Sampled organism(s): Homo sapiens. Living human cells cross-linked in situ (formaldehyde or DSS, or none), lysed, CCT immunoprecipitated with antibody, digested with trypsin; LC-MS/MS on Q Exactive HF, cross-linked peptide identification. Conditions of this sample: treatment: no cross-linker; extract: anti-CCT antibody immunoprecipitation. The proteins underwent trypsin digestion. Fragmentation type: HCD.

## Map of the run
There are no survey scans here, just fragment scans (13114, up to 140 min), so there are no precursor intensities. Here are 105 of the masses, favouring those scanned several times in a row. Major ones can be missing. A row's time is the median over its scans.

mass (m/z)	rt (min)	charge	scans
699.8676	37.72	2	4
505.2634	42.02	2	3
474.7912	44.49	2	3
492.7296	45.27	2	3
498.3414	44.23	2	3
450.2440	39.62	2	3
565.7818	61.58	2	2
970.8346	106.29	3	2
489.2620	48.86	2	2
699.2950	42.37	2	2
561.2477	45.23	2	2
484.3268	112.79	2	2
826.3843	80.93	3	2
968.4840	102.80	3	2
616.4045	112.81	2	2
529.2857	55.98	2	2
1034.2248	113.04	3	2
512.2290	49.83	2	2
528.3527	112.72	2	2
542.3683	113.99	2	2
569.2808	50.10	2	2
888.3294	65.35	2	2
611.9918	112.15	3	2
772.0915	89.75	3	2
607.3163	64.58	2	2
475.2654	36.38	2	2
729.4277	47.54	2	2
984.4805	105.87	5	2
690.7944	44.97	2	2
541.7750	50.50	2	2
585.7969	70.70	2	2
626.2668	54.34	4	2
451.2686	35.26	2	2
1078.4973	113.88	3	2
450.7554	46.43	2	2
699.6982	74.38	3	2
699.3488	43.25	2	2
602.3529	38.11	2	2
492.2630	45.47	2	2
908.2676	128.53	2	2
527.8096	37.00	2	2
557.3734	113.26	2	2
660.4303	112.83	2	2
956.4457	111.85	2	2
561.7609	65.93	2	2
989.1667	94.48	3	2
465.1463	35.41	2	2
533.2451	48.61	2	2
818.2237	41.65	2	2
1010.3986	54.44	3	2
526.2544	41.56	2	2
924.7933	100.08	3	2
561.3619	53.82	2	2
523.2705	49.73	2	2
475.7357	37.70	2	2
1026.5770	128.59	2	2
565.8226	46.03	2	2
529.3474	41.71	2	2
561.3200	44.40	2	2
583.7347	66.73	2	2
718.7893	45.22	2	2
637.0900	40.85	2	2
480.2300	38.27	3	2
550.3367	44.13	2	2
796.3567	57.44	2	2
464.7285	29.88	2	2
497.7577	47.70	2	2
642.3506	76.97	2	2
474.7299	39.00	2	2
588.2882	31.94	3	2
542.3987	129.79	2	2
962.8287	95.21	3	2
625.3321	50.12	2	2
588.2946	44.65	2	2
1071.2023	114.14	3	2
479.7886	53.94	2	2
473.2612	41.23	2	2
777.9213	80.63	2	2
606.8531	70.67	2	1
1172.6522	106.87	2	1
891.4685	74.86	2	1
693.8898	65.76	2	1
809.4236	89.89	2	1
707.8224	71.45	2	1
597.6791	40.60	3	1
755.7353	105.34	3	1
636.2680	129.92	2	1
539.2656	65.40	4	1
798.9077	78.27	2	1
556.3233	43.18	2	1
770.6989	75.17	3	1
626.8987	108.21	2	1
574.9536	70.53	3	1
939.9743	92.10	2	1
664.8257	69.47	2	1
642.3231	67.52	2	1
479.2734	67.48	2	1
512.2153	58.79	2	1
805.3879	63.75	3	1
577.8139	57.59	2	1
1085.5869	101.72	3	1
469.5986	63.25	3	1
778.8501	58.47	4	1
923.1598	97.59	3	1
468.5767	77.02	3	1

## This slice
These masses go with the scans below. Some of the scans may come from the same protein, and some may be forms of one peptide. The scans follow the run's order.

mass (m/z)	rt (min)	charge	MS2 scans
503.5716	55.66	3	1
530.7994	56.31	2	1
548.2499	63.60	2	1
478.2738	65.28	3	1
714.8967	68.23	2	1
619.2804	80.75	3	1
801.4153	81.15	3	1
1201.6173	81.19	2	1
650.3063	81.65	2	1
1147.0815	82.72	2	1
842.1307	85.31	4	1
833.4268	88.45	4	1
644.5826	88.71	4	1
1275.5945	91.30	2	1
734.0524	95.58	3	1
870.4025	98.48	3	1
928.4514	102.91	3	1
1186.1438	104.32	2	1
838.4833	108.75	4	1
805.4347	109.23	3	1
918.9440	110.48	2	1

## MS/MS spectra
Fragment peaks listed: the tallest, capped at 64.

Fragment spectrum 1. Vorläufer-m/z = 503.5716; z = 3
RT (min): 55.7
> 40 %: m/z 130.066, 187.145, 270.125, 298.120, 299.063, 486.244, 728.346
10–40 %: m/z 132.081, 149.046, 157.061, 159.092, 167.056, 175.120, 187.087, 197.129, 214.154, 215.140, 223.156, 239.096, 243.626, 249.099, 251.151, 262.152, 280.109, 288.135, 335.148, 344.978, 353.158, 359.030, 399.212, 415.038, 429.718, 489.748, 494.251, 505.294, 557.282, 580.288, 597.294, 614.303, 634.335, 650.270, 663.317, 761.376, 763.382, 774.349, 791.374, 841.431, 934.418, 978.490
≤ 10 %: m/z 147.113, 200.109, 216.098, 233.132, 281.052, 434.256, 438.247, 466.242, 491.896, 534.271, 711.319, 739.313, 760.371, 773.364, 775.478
Rank 1: EWSQHINGASHSR - almost certain, 99%
Marked peaks: 175.120 (y1) | 262.152 (y2) | 399.212 (y3) | 200.109 (y3++) | 486.244 (y4) | 243.626 (y4++) | 557.282 (y5) | 614.303 (y6) | 728.346 (y7) | 841.431 (y8) | 978.490 (y9) | 489.748 (y9++) | 597.294 (y11++) | 711.319 (y7-NH3) | 298.120 (b2-H2O) | 650.270 (b5-H2O) | 934.418 (b8-H2O) | 288.135 (a2) | 216.098 (internal GAS) | 335.148 (internal SQH-H2O) | 353.158 (internal SQH) | 466.242 (internal SQHI) | 159.092 (W immonium)

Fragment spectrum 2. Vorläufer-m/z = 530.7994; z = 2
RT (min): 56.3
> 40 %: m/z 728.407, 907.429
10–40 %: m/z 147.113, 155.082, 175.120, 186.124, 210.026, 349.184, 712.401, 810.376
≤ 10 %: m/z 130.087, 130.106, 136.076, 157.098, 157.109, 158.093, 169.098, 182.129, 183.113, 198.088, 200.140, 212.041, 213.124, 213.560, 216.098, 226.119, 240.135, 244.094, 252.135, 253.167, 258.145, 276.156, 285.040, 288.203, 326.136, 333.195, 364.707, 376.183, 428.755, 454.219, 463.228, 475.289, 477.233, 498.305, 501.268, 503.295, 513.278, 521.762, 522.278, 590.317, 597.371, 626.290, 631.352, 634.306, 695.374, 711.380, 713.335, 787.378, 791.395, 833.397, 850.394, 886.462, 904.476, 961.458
Rank 1: RLGSSQVASR - highly likely, 95%
Marked peaks: 175.120 (y1) | 333.195 (y3) | 791.395 (y8) | 904.476 (y9) | 501.268 (b5) | 728.407 (b7) | 364.707 (b7++) | 886.462 (b9) | 157.109 (y1-H2O) | 158.093 (y1-NH3) | 253.167 (b2-NH3) | 711.380 (b7-NH3) | 522.278 (p-NH3++) | 240.135 (internal LGS-H2O) | 258.145 (internal LGS)
Probably co-isolated: QVDQLTNDK, 2+, precursor 530.77. Ions: 147.113 (y1) | 376.183 (y3) | 477.233 (y4) | 590.317 (y5) | 833.397 (y7)

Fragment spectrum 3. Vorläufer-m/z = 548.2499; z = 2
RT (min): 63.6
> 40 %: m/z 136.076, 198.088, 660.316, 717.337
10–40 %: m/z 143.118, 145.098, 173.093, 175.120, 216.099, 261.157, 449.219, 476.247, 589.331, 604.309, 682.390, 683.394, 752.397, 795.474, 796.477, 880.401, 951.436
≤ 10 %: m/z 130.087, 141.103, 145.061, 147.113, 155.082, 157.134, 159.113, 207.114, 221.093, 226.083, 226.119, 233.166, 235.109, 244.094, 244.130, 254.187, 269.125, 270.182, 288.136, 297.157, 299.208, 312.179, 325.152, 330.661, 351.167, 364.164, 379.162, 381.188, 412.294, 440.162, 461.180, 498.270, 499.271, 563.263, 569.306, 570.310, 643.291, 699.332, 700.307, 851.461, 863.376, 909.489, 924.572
Rank 1: (+43.01)-TAYGPNGMNK - highly likely, 90%
Marked peaks: 147.113 (y1) | 261.157 (y2) | 449.219 (y4) | 563.263 (y5) | 660.316 (y6) | 330.661 (y6++) | 717.337 (y7) | 880.401 (y8) | 951.436 (y9) | 145.061 (b1) | 216.099 (b2) | 379.162 (b3) | 130.087 (y1-NH3) | 244.130 (y2-NH3) | 643.291 (y6-NH3) | 700.307 (y7-NH3) | 863.376 (y8-NH3) | 198.088 (b2-H2O) | 351.167 (a3) | 155.082 (internal GP) | 207.114 (internal AY-CO) | 221.093 (internal YG) | 235.109 (internal AY) | 269.125 (internal GPN) | 136.076 (Y immonium)

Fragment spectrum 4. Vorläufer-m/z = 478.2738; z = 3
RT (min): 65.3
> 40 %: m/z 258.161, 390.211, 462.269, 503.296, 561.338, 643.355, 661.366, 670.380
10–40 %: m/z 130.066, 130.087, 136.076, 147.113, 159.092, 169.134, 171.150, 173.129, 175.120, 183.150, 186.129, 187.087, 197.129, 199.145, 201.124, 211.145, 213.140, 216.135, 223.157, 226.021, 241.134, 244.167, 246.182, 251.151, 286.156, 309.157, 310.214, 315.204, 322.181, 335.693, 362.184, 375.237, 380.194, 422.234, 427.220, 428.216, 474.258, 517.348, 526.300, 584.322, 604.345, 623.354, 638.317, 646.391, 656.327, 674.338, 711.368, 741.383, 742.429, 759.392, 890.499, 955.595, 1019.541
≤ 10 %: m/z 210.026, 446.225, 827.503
Rank 1: VVSKEESIVSSLR - almost certain, 99%
Marked peaks: 175.120 (y1) | 375.237 (y3) | 462.269 (y4) | 561.338 (y5) | 890.499 (y8) | 1019.541 (y9) | 199.145 (b2) | 759.392 (b7) | 741.383 (b7-H2O) | 171.150 (a2)

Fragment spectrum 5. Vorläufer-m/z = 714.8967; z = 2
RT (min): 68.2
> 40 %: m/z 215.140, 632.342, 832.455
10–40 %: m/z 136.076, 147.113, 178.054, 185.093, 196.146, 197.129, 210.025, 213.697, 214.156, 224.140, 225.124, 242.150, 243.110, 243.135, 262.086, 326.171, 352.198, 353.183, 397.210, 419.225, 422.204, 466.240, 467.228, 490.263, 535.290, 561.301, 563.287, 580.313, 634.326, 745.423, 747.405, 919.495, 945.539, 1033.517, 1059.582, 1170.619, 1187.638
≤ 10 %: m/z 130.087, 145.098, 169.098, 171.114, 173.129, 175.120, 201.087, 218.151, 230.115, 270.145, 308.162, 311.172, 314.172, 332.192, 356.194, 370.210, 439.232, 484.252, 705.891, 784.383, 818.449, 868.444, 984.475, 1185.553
Rank 1: QLQNISLAAASGGAK - almost certain, 99%
Marked peaks: 147.113 (y1) | 218.151 (y2) | 332.192 (y4) | 419.225 (y5) | 490.263 (y6) | 561.301 (y7) | 632.342 (y8) | 745.423 (y9) | 832.455 (y10) | 945.539 (y11) | 1059.582 (y12) | 1187.638 (y13) | 242.150 (b2) | 370.210 (b3) | 484.252 (b4) | 130.087 (y1-NH3) | 308.162 (y8-NH3++) | 1170.619 (y13-NH3) | 224.140 (b2-H2O) | 225.124 (b2-NH3) | 352.198 (b3-H2O) | 353.183 (b3-NH3) | 466.240 (b4-H2O) | 467.228 (b4-NH3) | 580.313 (b5-NH3) | 214.156 (a2) | 705.891 (p-H2O++) | 230.115 (internal AAS) | 243.110 (internal QN) | 356.194 (internal LQN)

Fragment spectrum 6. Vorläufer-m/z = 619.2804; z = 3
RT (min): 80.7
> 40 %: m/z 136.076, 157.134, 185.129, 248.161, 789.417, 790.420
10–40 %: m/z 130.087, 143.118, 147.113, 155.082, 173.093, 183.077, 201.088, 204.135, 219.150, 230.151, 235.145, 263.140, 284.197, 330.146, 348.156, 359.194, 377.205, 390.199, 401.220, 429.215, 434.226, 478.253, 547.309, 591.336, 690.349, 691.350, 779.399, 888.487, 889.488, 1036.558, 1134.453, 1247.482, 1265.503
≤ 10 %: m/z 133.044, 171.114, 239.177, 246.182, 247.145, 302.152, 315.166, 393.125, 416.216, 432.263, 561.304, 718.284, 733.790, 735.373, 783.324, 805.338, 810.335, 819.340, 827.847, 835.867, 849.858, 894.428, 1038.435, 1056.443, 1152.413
Rank 1: no reliable match

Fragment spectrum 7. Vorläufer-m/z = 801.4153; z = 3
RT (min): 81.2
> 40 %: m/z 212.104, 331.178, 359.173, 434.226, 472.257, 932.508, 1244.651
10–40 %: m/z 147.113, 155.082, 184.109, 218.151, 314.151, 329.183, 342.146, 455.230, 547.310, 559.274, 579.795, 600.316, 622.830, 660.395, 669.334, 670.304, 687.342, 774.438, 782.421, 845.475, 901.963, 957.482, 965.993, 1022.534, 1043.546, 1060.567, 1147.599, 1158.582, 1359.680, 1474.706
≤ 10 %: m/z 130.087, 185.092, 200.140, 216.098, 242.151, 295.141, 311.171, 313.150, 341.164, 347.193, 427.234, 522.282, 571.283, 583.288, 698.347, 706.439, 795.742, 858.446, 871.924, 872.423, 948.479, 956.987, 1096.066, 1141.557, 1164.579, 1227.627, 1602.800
Rank 1: (-17.03)-QLTPLPPSAPTSADDNIKTPAER - about even, 60%; or another sequence or form - about even, 40%
Marked peaks: 472.257 (y4) | 1043.546 (y9) | 522.282 (y9++) | 1158.582 (y10) | 579.795 (y10++) | 1244.651 (b13) | 1359.680 (b14) | 1474.706 (b15) | 965.993 (b19++) | 455.230 (y4-NH3) | 1141.557 (y10-NH3) | 571.283 (y10-NH3++) | 1227.627 (b13-NH3) | 956.987 (b19-H2O++) | 957.482 (b19-NH3++) | 795.742 (p-NH3+++)

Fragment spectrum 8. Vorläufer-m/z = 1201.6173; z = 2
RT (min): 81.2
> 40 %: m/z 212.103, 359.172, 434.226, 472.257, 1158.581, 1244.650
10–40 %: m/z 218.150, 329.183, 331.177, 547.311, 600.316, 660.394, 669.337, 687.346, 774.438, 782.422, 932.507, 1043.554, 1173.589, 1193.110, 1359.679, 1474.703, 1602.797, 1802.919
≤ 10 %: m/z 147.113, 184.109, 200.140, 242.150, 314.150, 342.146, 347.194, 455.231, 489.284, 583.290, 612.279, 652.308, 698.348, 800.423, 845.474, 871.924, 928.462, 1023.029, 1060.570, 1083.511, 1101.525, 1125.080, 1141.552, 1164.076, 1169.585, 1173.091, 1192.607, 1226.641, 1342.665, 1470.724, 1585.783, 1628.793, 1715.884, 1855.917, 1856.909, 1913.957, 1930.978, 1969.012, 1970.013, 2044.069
Rank 1: (-17.03)-QLTPLPPSAPTSADDNIKTPAER - about even, 60%; or another sequence or form - about even, 40%
Marked peaks: 472.257 (y4) | 1043.554 (y9) | 1158.581 (y10) | 1585.783 (y15) | 1244.650 (b13) | 1359.679 (b14) | 1474.703 (b15) | 1930.978 (b19) | 455.231 (y4-NH3) | 1141.552 (y10-NH3) | 800.423 (b8-NH3) | 1226.641 (b13-H2O) | 1342.665 (b14-NH3) | 1913.957 (b19-NH3) | 1192.607 (p-H2O++) | 1193.110 (p-NH3++)

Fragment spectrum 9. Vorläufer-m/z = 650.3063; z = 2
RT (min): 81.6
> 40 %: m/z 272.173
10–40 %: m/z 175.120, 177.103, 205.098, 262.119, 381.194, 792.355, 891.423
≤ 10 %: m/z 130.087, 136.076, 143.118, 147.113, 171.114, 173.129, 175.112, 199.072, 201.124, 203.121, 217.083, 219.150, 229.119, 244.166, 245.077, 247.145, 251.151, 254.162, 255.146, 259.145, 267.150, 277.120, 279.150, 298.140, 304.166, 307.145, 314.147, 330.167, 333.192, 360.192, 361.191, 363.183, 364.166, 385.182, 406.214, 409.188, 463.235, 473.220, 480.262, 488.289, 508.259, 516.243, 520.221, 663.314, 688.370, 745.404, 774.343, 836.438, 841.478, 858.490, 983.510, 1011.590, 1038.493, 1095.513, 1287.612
Rank 1: GFGFVEFEDPR - almost certain, 99%
Marked peaks: 175.120 (y1) | 272.173 (y2) | 516.243 (y4) | 663.314 (y5) | 792.355 (y6) | 891.423 (y7) | 1038.493 (y8) | 1095.513 (y9) | 205.098 (b2) | 262.119 (b3) | 409.188 (b4) | 508.259 (b5) | 254.162 (y2-H2O) | 255.146 (y2-NH3) | 774.343 (y6-H2O) | 177.103 (a2) | 381.194 (a4) | 480.262 (a5) | 201.124 (internal VE-CO) | 217.083 (internal ED-CO) | 219.150 (internal FV-CO) | 229.119 (internal VE) | 245.077 (internal ED) | 247.145 (internal FV) | 277.120 (internal EF) | 304.166 (internal GFV)

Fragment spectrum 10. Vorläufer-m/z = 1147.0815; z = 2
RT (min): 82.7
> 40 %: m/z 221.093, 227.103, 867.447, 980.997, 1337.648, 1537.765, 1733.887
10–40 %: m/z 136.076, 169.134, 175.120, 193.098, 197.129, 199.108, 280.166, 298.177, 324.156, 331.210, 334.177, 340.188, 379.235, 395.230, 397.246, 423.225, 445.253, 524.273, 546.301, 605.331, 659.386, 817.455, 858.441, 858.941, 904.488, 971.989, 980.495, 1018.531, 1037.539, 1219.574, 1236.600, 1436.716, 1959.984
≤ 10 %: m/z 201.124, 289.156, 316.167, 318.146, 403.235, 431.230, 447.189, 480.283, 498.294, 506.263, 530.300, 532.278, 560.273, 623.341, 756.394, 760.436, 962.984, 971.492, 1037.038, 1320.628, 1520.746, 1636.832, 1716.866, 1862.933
Rank 1: no reliable match

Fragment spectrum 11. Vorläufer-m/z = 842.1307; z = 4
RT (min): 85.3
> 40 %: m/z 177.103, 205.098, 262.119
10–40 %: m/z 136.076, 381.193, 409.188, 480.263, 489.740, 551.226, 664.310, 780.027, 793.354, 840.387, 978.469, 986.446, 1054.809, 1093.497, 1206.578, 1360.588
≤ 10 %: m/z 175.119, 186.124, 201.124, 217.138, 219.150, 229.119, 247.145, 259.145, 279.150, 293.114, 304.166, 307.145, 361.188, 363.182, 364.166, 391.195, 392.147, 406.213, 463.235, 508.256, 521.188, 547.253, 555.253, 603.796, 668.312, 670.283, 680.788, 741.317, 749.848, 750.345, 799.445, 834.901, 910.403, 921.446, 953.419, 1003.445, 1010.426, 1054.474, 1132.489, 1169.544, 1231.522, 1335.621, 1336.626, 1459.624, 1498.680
Against scan 9, this peptide measures about 2065.90 Da heavier. Shared peaks include scan 9's b2, b3, b4, b5 and y1.
Rank 1: GFGFVEFEDPRDADDAVYELDGKELC(+57.02)SER - almost certain, 99%
Marked peaks: 175.119 (y1) | 304.166 (y2) | 391.195 (y3) | 551.226 (y4) | 664.310 (y5) | 793.354 (y6) | 921.446 (y7) | 978.469 (y8) | 489.740 (y8++) | 1093.497 (y9) | 547.253 (y9++) | 1206.578 (y10) | 603.796 (y10++) | 1335.621 (y11) | 668.312 (y11++) | 1498.680 (y12) | 749.848 (y12++) | 834.901 (y14++) | 1169.544 (y20++) | 780.027 (y20+++) | 910.403 (y23+++) | 953.419 (y24+++) | 986.446 (y25+++) | 1054.474 (y27+++) | 205.098 (b2) | 262.119 (b3) | 409.188 (b4) | 508.256 (b5) | 1010.426 (b9-H2O) | 177.103 (a2) | 381.193 (a4) | 480.263 (a5) | 186.124 (internal GK) | 201.124 (internal VE-CO) | 219.150 (internal FV-CO) | 229.119 (internal VE) | 247.145 (internal FV) | 293.114 (internal YE) | 392.147 (internal FED) | 521.188 (internal EFED) | 555.253 (internal PRDAD) | 670.283 (internal PRDADD) | 136.076 (Y immonium) | 750.345 (y12++ 13C) | 1054.809 (y27+++ 13C) | 1336.626 (y11 13C)

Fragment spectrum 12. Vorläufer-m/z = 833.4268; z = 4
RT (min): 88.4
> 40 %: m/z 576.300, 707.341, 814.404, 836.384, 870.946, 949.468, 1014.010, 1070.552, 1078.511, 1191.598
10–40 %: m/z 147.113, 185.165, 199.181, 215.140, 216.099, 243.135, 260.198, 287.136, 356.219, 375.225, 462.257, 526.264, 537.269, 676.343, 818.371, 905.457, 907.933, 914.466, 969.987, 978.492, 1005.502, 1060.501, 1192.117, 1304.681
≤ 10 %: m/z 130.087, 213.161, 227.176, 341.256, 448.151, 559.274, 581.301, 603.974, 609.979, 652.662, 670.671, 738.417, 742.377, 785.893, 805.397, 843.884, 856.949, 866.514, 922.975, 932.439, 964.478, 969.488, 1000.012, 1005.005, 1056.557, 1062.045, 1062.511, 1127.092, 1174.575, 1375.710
Rank 1: IVKPNGEKPDEFESGISQALLELEMNSDLK - almost certain, 99%
Marked peaks: 147.113 (y1) | 260.198 (y2) | 375.225 (y3) | 462.257 (y4) | 576.300 (y5) | 707.341 (y6) | 836.384 (y7) | 949.468 (y8) | 1078.511 (y9) | 1191.598 (y10) | 1304.681 (y11) | 1375.710 (y12) | 213.161 (b2) | 341.256 (b3) | 738.417 (b7) | 866.514 (b8) | 742.377 (b13++) | 785.893 (b14++) | 814.404 (b15++) | 870.946 (b16++) | 914.466 (b17++) | 609.979 (b17+++) | 978.492 (b18++) | 652.662 (b18+++) | 1014.010 (b19++) | 676.343 (b19+++) | 1070.552 (b20++) | 1127.092 (b21++) | 130.087 (y1-NH3) | 559.274 (y5-NH3) | 818.371 (y7-H2O) | 932.439 (y8-NH3) | 1060.501 (y9-H2O) | 1174.575 (y10-NH3) | 805.397 (b15-H2O++) | 905.457 (b17-H2O++) | 969.488 (b18-H2O++) | 969.987 (b18-NH3++) | 1005.005 (b19-H2O++) | 1005.502 (b19-NH3++) | 1062.045 (b20-NH3++) | 185.165 (a2) | 199.181 (internal LL-CO) | 215.140 (internal LE-CO) | 216.099 (internal SQ) | 227.176 (internal LL) | 243.135 (internal LE) | 287.136 (internal SQA) | 356.219 (internal LLE) | 448.151 (internal MNSD) | 526.264 (internal PNGEK)

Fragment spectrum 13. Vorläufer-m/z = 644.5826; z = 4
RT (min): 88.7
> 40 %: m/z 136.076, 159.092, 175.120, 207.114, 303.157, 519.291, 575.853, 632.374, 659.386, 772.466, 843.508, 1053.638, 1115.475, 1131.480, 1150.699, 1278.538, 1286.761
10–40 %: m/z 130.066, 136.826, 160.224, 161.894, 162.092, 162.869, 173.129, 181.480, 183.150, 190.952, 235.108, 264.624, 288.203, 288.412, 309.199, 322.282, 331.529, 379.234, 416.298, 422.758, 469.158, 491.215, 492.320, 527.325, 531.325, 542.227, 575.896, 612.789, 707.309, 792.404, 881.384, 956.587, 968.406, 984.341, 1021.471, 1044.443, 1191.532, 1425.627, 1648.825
Rank 1: FSEAEHWLDYFPPLAIQDLKR - almost certain, 99%
Marked peaks: 175.120 (y1) | 416.298 (y3) | 531.325 (y4) | 659.386 (y5) | 772.466 (y6) | 843.508 (y7) | 956.587 (y8) | 1053.638 (y9) | 527.325 (y9++) | 1150.699 (y10) | 575.853 (y10++) | 235.108 (b2) | 1115.475 (b9) | 1278.538 (b10) | 1425.627 (b11) | 207.114 (a2) | 379.234 (internal PPLA) | 492.320 (internal PPLAI) | 136.076 (Y immonium) | 159.092 (W immonium)

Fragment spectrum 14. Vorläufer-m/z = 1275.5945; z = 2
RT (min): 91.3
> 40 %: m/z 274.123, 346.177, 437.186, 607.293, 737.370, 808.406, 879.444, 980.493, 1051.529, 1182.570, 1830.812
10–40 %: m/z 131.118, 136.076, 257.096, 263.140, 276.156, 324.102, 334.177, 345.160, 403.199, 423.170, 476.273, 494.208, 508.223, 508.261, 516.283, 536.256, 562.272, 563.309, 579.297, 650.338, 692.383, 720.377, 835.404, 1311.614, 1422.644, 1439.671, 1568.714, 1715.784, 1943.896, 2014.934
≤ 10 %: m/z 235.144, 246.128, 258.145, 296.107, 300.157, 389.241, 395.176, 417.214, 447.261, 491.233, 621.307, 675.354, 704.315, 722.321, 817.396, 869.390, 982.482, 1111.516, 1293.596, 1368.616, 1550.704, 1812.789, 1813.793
Rank 1: LC(+57.02)YVALDFEQEMATAASSSSLEK - almost certain, 99%
Marked peaks: 276.156 (y2) | 389.241 (y3) | 476.273 (y4) | 563.309 (y5) | 650.338 (y6) | 737.370 (y7) | 808.406 (y8) | 879.444 (y9) | 980.493 (y10) | 1051.529 (y11) | 1182.570 (y12) | 1311.614 (y13) | 1439.671 (y14) | 1568.714 (y15) | 1715.784 (y16) | 1830.812 (y17) | 1943.896 (y18) | 2014.934 (y19) | 274.123 (b2) | 437.186 (b3) | 536.256 (b4) | 607.293 (b5) | 720.377 (b6) | 835.404 (b7) | 982.482 (b8) | 1111.516 (b9) | 1368.616 (b11) | 258.145 (y2-H2O) | 1293.596 (y13-H2O) | 1422.644 (y14-NH3) | 1550.704 (y15-H2O) | 1812.789 (y17-H2O) | 817.396 (b7-H2O) | 246.128 (a2) | 508.261 (a4) | 579.297 (a5) | 692.383 (a6) | 235.144 (internal YV-CO) | 263.140 (internal YV) | 296.107 (internal C(+57.02)Y-CO) | 300.157 (internal ALD) | 324.102 (internal C(+57.02)Y) | 334.177 (internal YVA) | 423.170 (internal C(+57.02)YV) | 447.261 (internal YVAL) | 494.208 (internal C(+57.02)YVA) | 136.076 (Y immonium) | 1813.793 (y17-H2O 13C)

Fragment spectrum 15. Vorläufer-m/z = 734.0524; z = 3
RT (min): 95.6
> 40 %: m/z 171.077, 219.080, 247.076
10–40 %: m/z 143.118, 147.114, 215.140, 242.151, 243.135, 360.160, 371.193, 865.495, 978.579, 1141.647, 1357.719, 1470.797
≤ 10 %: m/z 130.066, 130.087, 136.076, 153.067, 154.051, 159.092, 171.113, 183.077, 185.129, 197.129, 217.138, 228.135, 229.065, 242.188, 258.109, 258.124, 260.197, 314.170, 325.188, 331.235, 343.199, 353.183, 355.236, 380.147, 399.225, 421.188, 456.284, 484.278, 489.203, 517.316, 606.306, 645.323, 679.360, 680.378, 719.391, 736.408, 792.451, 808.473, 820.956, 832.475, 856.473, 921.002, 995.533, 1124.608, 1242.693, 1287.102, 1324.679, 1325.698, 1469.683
Rank 1: DMLEAGILDTYLGKYWAIK - almost certain, 99%
Marked peaks: 147.114 (y1) | 260.197 (y2) | 331.235 (y3) | 517.316 (y4) | 680.378 (y5) | 808.473 (y6) | 865.495 (y7) | 978.579 (y8) | 1141.647 (y9) | 1242.693 (y10) | 1357.719 (y11) | 679.360 (y11++) | 1470.797 (y12) | 792.451 (y13++) | 820.956 (y14++) | 856.473 (y15++) | 921.002 (y16++) | 247.076 (b2) | 360.160 (b3) | 489.203 (b4) | 130.087 (y1-NH3) | 242.188 (y2-H2O) | 1124.608 (y9-NH3) | 229.065 (b2-H2O) | 219.080 (a2) | 143.118 (internal GI-CO) | 171.113 (internal GI) | 185.129 (internal AI) | 215.140 (internal LE-CO) | 242.151 (internal AGI) | 243.135 (internal LE) | 258.109 (internal EAG) | 258.124 (internal WA) | 314.170 (internal LEA) | 355.236 (internal AGIL) | 371.193 (internal LEAG) | 380.147 (internal DTY) | 399.225 (internal GILD) | 421.188 (internal YWA) | 136.076 (Y immonium) | 159.092 (W immonium)

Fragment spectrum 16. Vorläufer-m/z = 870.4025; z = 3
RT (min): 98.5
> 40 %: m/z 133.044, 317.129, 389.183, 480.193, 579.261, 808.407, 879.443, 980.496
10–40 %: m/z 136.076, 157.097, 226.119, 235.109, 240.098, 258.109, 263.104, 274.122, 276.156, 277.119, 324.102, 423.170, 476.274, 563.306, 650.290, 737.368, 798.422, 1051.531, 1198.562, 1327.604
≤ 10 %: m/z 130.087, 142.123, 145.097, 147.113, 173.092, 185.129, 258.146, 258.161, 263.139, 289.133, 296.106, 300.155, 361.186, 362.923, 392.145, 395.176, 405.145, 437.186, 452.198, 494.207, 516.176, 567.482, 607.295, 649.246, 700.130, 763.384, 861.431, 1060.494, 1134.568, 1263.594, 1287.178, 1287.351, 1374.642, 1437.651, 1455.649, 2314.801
Compared with scan 14, the neutral mass is about 59.01 Da heavier. The peaks in common include that scan's y2, y4, y5, y7, y8, y9, y10 and y11.
Rank 1: (+43.01)-LC(+57.02)YVALDFEQEM(+15.99)ATAASSSSLEK - highly likely, 90%
Marked peaks: 147.113 (y1) | 276.156 (y2) | 476.274 (y4) | 563.306 (y5) | 737.368 (y7) | 808.407 (y8) | 879.443 (y9) | 980.496 (y10) | 1051.531 (y11) | 1198.562 (y12) | 1327.604 (y13) | 157.097 (b1) | 317.129 (b2) | 480.193 (b3) | 579.261 (b4) | 763.384 (b6) | 130.087 (y1-NH3) | 258.146 (y2-H2O) | 861.431 (y9-H2O) | 1134.568 (y12-CH4SO) | 1437.651 (y14-H2O) | 289.133 (a2) | 452.198 (a3) | 145.097 (internal AT-CO) | 173.092 (internal AT) | 185.129 (internal AL) | 235.109 (internal DF-CO) | 240.098 (internal EQ-H2O) | 258.109 (internal EQ) | 263.104 (internal DF) | 263.139 (internal YV) | 277.119 (internal FE) | 296.106 (internal C(+57.02)Y-CO) | 300.155 (internal ALD) | 324.102 (internal C(+57.02)Y) | 392.145 (internal DFE) | 405.145 (internal QEM(+15.99)) | 423.170 (internal C(+57.02)YV) | 494.207 (internal C(+57.02)YVA) | 133.044 (C(cam) immonium) | 136.076 (Y immonium)

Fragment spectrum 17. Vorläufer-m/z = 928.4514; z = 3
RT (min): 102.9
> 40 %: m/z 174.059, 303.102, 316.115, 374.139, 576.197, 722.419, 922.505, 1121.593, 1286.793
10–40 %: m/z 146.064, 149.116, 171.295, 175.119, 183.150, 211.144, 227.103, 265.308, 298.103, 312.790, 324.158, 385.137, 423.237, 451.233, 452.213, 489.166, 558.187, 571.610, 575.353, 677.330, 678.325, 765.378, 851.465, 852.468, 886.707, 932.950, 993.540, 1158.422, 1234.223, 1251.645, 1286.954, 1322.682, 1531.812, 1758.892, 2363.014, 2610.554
Rank 1: (+42.01)-MEADSPAGPGAPEPLAEGAAAEFSSLLR - highly likely, 90%
Marked peaks: 175.119 (y1) | 575.353 (y5) | 722.419 (y6) | 851.465 (y7) | 922.505 (y8) | 993.540 (y9) | 1121.593 (y11) | 1531.812 (y15) | 174.059 (b1) | 303.102 (b2) | 374.139 (b3) | 489.166 (b4) | 576.197 (b5) | 558.187 (b5-H2O) | 146.064 (a1) | 183.150 (internal PL-CO) | 211.144 (internal PL) | 227.103 (internal PE) | 298.103 (internal EAD-H2O) | 316.115 (internal EAD) | 324.158 (internal PEP) | 451.233 (internal PAGPGA) | 452.213 (internal PGAPE)

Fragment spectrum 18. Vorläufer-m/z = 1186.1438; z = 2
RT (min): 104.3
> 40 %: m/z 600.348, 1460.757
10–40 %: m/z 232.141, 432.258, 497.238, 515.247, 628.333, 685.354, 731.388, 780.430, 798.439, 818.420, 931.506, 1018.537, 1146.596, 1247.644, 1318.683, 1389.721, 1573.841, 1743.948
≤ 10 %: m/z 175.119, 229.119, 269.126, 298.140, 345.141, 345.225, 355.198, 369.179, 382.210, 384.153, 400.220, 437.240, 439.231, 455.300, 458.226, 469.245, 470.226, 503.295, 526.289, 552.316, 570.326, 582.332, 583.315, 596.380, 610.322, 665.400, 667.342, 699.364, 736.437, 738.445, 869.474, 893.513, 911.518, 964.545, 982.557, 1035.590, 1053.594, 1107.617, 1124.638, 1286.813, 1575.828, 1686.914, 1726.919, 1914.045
Rank 1: DLSAAGIGLLAAATQSLSMPASLGR - almost certain, 99%
Marked peaks: 175.119 (y1) | 232.141 (y2) | 345.225 (y3) | 432.258 (y4) | 503.295 (y5) | 600.348 (y6) | 731.388 (y7) | 818.420 (y8) | 931.506 (y9) | 1018.537 (y10) | 1146.596 (y11) | 1247.644 (y12) | 1318.683 (y13) | 1389.721 (y14) | 1460.757 (y15) | 1573.841 (y16) | 1686.914 (y17) | 1743.948 (y18) | 1914.045 (y20) | 229.119 (b2) | 458.226 (b5) | 515.247 (b6) | 628.333 (b7) | 685.354 (b8) | 798.439 (b9) | 911.518 (b10) | 982.557 (b11) | 1053.594 (b12) | 1124.638 (b13) | 582.332 (y6-H2O) | 1726.919 (y18-NH3) | 298.140 (b3-H2O) | 369.179 (b4-H2O) | 497.238 (b6-H2O) | 610.322 (b7-H2O) | 667.342 (b8-H2O) | 780.430 (b9-H2O) | 893.513 (b10-H2O) | 964.545 (b11-H2O) | 1035.590 (b12-H2O)

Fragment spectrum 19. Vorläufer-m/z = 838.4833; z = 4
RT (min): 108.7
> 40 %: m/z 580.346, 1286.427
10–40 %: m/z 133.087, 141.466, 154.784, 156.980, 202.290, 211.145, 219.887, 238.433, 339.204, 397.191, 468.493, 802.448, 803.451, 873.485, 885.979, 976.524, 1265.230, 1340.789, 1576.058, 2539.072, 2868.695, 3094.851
Rank 1: unidentified

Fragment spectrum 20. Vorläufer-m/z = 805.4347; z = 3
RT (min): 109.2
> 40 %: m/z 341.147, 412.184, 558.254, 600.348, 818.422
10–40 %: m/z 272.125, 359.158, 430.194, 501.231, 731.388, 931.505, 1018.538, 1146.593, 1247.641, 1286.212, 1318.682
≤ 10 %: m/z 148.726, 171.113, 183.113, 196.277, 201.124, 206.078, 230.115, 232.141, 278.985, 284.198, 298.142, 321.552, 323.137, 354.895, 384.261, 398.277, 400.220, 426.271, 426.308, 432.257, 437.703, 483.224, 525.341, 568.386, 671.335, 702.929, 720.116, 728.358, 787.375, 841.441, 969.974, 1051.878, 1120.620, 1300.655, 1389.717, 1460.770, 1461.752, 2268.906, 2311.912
Compared with scan 18, the neutral mass is about 43.01 Da heavier. The peaks in common include that scan's y7, y8, y9, y10, y11, y12, y13 and y14. Moved by the same mass: scan 18's b2 to 272.125, b5 to 501.231, b6 to 558.254, b7 to 671.335, b8 to 728.358.
Rank 1: (+43.01)-DLSAAGIGLLAAATQSLSMPASLGR - highly likely, 90%
Marked peaks: 232.141 (y2) | 432.257 (y4) | 600.348 (y6) | 731.388 (y7) | 818.422 (y8) | 931.505 (y9) | 1018.538 (y10) | 1146.593 (y11) | 1247.641 (y12) | 1318.682 (y13) | 1389.717 (y14) | 272.125 (b2) | 359.158 (b3) | 430.194 (b4) | 501.231 (b5) | 558.254 (b6) | 671.335 (b7) | 728.358 (b8) | 841.441 (b9) | 341.147 (b3-H2O) | 412.184 (b4-H2O) | 483.224 (b5-H2O) | 171.113 (internal GI) | 183.113 (internal LS-H2O) | 201.124 (internal LS) | 230.115 (internal TQ) | 284.198 (internal IGL)

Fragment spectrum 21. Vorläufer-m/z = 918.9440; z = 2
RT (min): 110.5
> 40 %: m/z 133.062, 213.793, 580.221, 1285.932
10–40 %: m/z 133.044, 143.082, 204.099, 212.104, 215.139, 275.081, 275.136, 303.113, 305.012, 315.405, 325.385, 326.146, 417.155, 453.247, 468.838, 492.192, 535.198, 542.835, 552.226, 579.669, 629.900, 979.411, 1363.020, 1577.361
Rank 1: (+43.01)-VC(+57.02)NYVNWIQQTIAAN - highly likely, 90%
Marked peaks: 133.062 (y1) | 204.099 (y2) | 275.136 (y3) | 143.082 (b1) | 303.113 (b2) | 417.155 (b3) | 580.221 (b4) | 979.411 (b7) | 552.226 (a4) | 215.139 (internal TI) | 275.081 (internal C(+57.02)N) | 133.044 (C(cam) immonium)

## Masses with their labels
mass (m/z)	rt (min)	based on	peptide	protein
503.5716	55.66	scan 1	EWSQHINGASHSR	MATR3
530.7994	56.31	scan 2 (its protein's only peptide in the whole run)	RLGSSQVASR	INTS1 (rests on one peptide)
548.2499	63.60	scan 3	(+43.01)-TAYGPNGMNK	CCT8
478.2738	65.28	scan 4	VVSKEESIVSSLR	ARFGAP3
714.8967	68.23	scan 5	QLQNISLAAASGGAK	DYNC1H1
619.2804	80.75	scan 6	unknown	-
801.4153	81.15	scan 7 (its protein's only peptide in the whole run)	(-17.03)-QLTPLPPSAPTSADDNIKTPAER (uncertain)	NPIPB11, if the peptide is right (rests on one peptide)
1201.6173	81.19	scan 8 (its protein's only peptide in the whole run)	(-17.03)-QLTPLPPSAPTSADDNIKTPAER (uncertain)	NPIPB11, if the peptide is right (rests on one peptide)
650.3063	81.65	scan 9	GFGFVEFEDPR	SRSF5
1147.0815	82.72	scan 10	unknown	-
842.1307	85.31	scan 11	GFGFVEFEDPRDADDAVYELDGKELC(+57.02)SER	SRSF5
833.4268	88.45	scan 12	IVKPNGEKPDEFESGISQALLELEMNSDLK	RPS7
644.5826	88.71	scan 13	FSEAEHWLDYFPPLAIQDLKR	LARS1
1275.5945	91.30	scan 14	LC(+57.02)YVALDFEQEMATAASSSSLEK	ACTG1 (or a close relative)
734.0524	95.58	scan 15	DMLEAGILDTYLGKYWAIK	CCT8
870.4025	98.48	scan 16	(+43.01)-LC(+57.02)YVALDFEQEM(+15.99)ATAASSSSLEK	ACTG1 (or a close relative)
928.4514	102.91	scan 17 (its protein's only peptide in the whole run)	(+42.01)-MEADSPAGPGAPEPLAEGAAAEFSSLLR	SLC35F2 (rests on one peptide)
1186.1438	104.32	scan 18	DLSAAGIGLLAAATQSLSMPASLGR	MATR3
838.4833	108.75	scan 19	unknown	-
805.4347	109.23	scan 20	(+43.01)-DLSAAGIGLLAAATQSLSMPASLGR	MATR3
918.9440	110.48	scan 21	(+43.01)-VC(+57.02)NYVNWIQQTIAAN	Trypsin (P00761) of Sus scrofa, a contaminant

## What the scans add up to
- Scans 1, 18 and 20: 2 peptides of Matrin-3 (MATR3, P43243). These scans cover residues 20-44 and 305-317 of its 847 residues.
- Scans 3 and 15: 2 peptides of T-complex protein 1 subunit theta (CCT8, P50990). These scans cover residues 45-54 and 491-509 of its 548 residues.
- Scans 9 and 11: 2 peptides of Serine/arginine-rich splicing factor 5 (SRSF5, Q13243). These scans cover residues 38-66 of its 272 residues.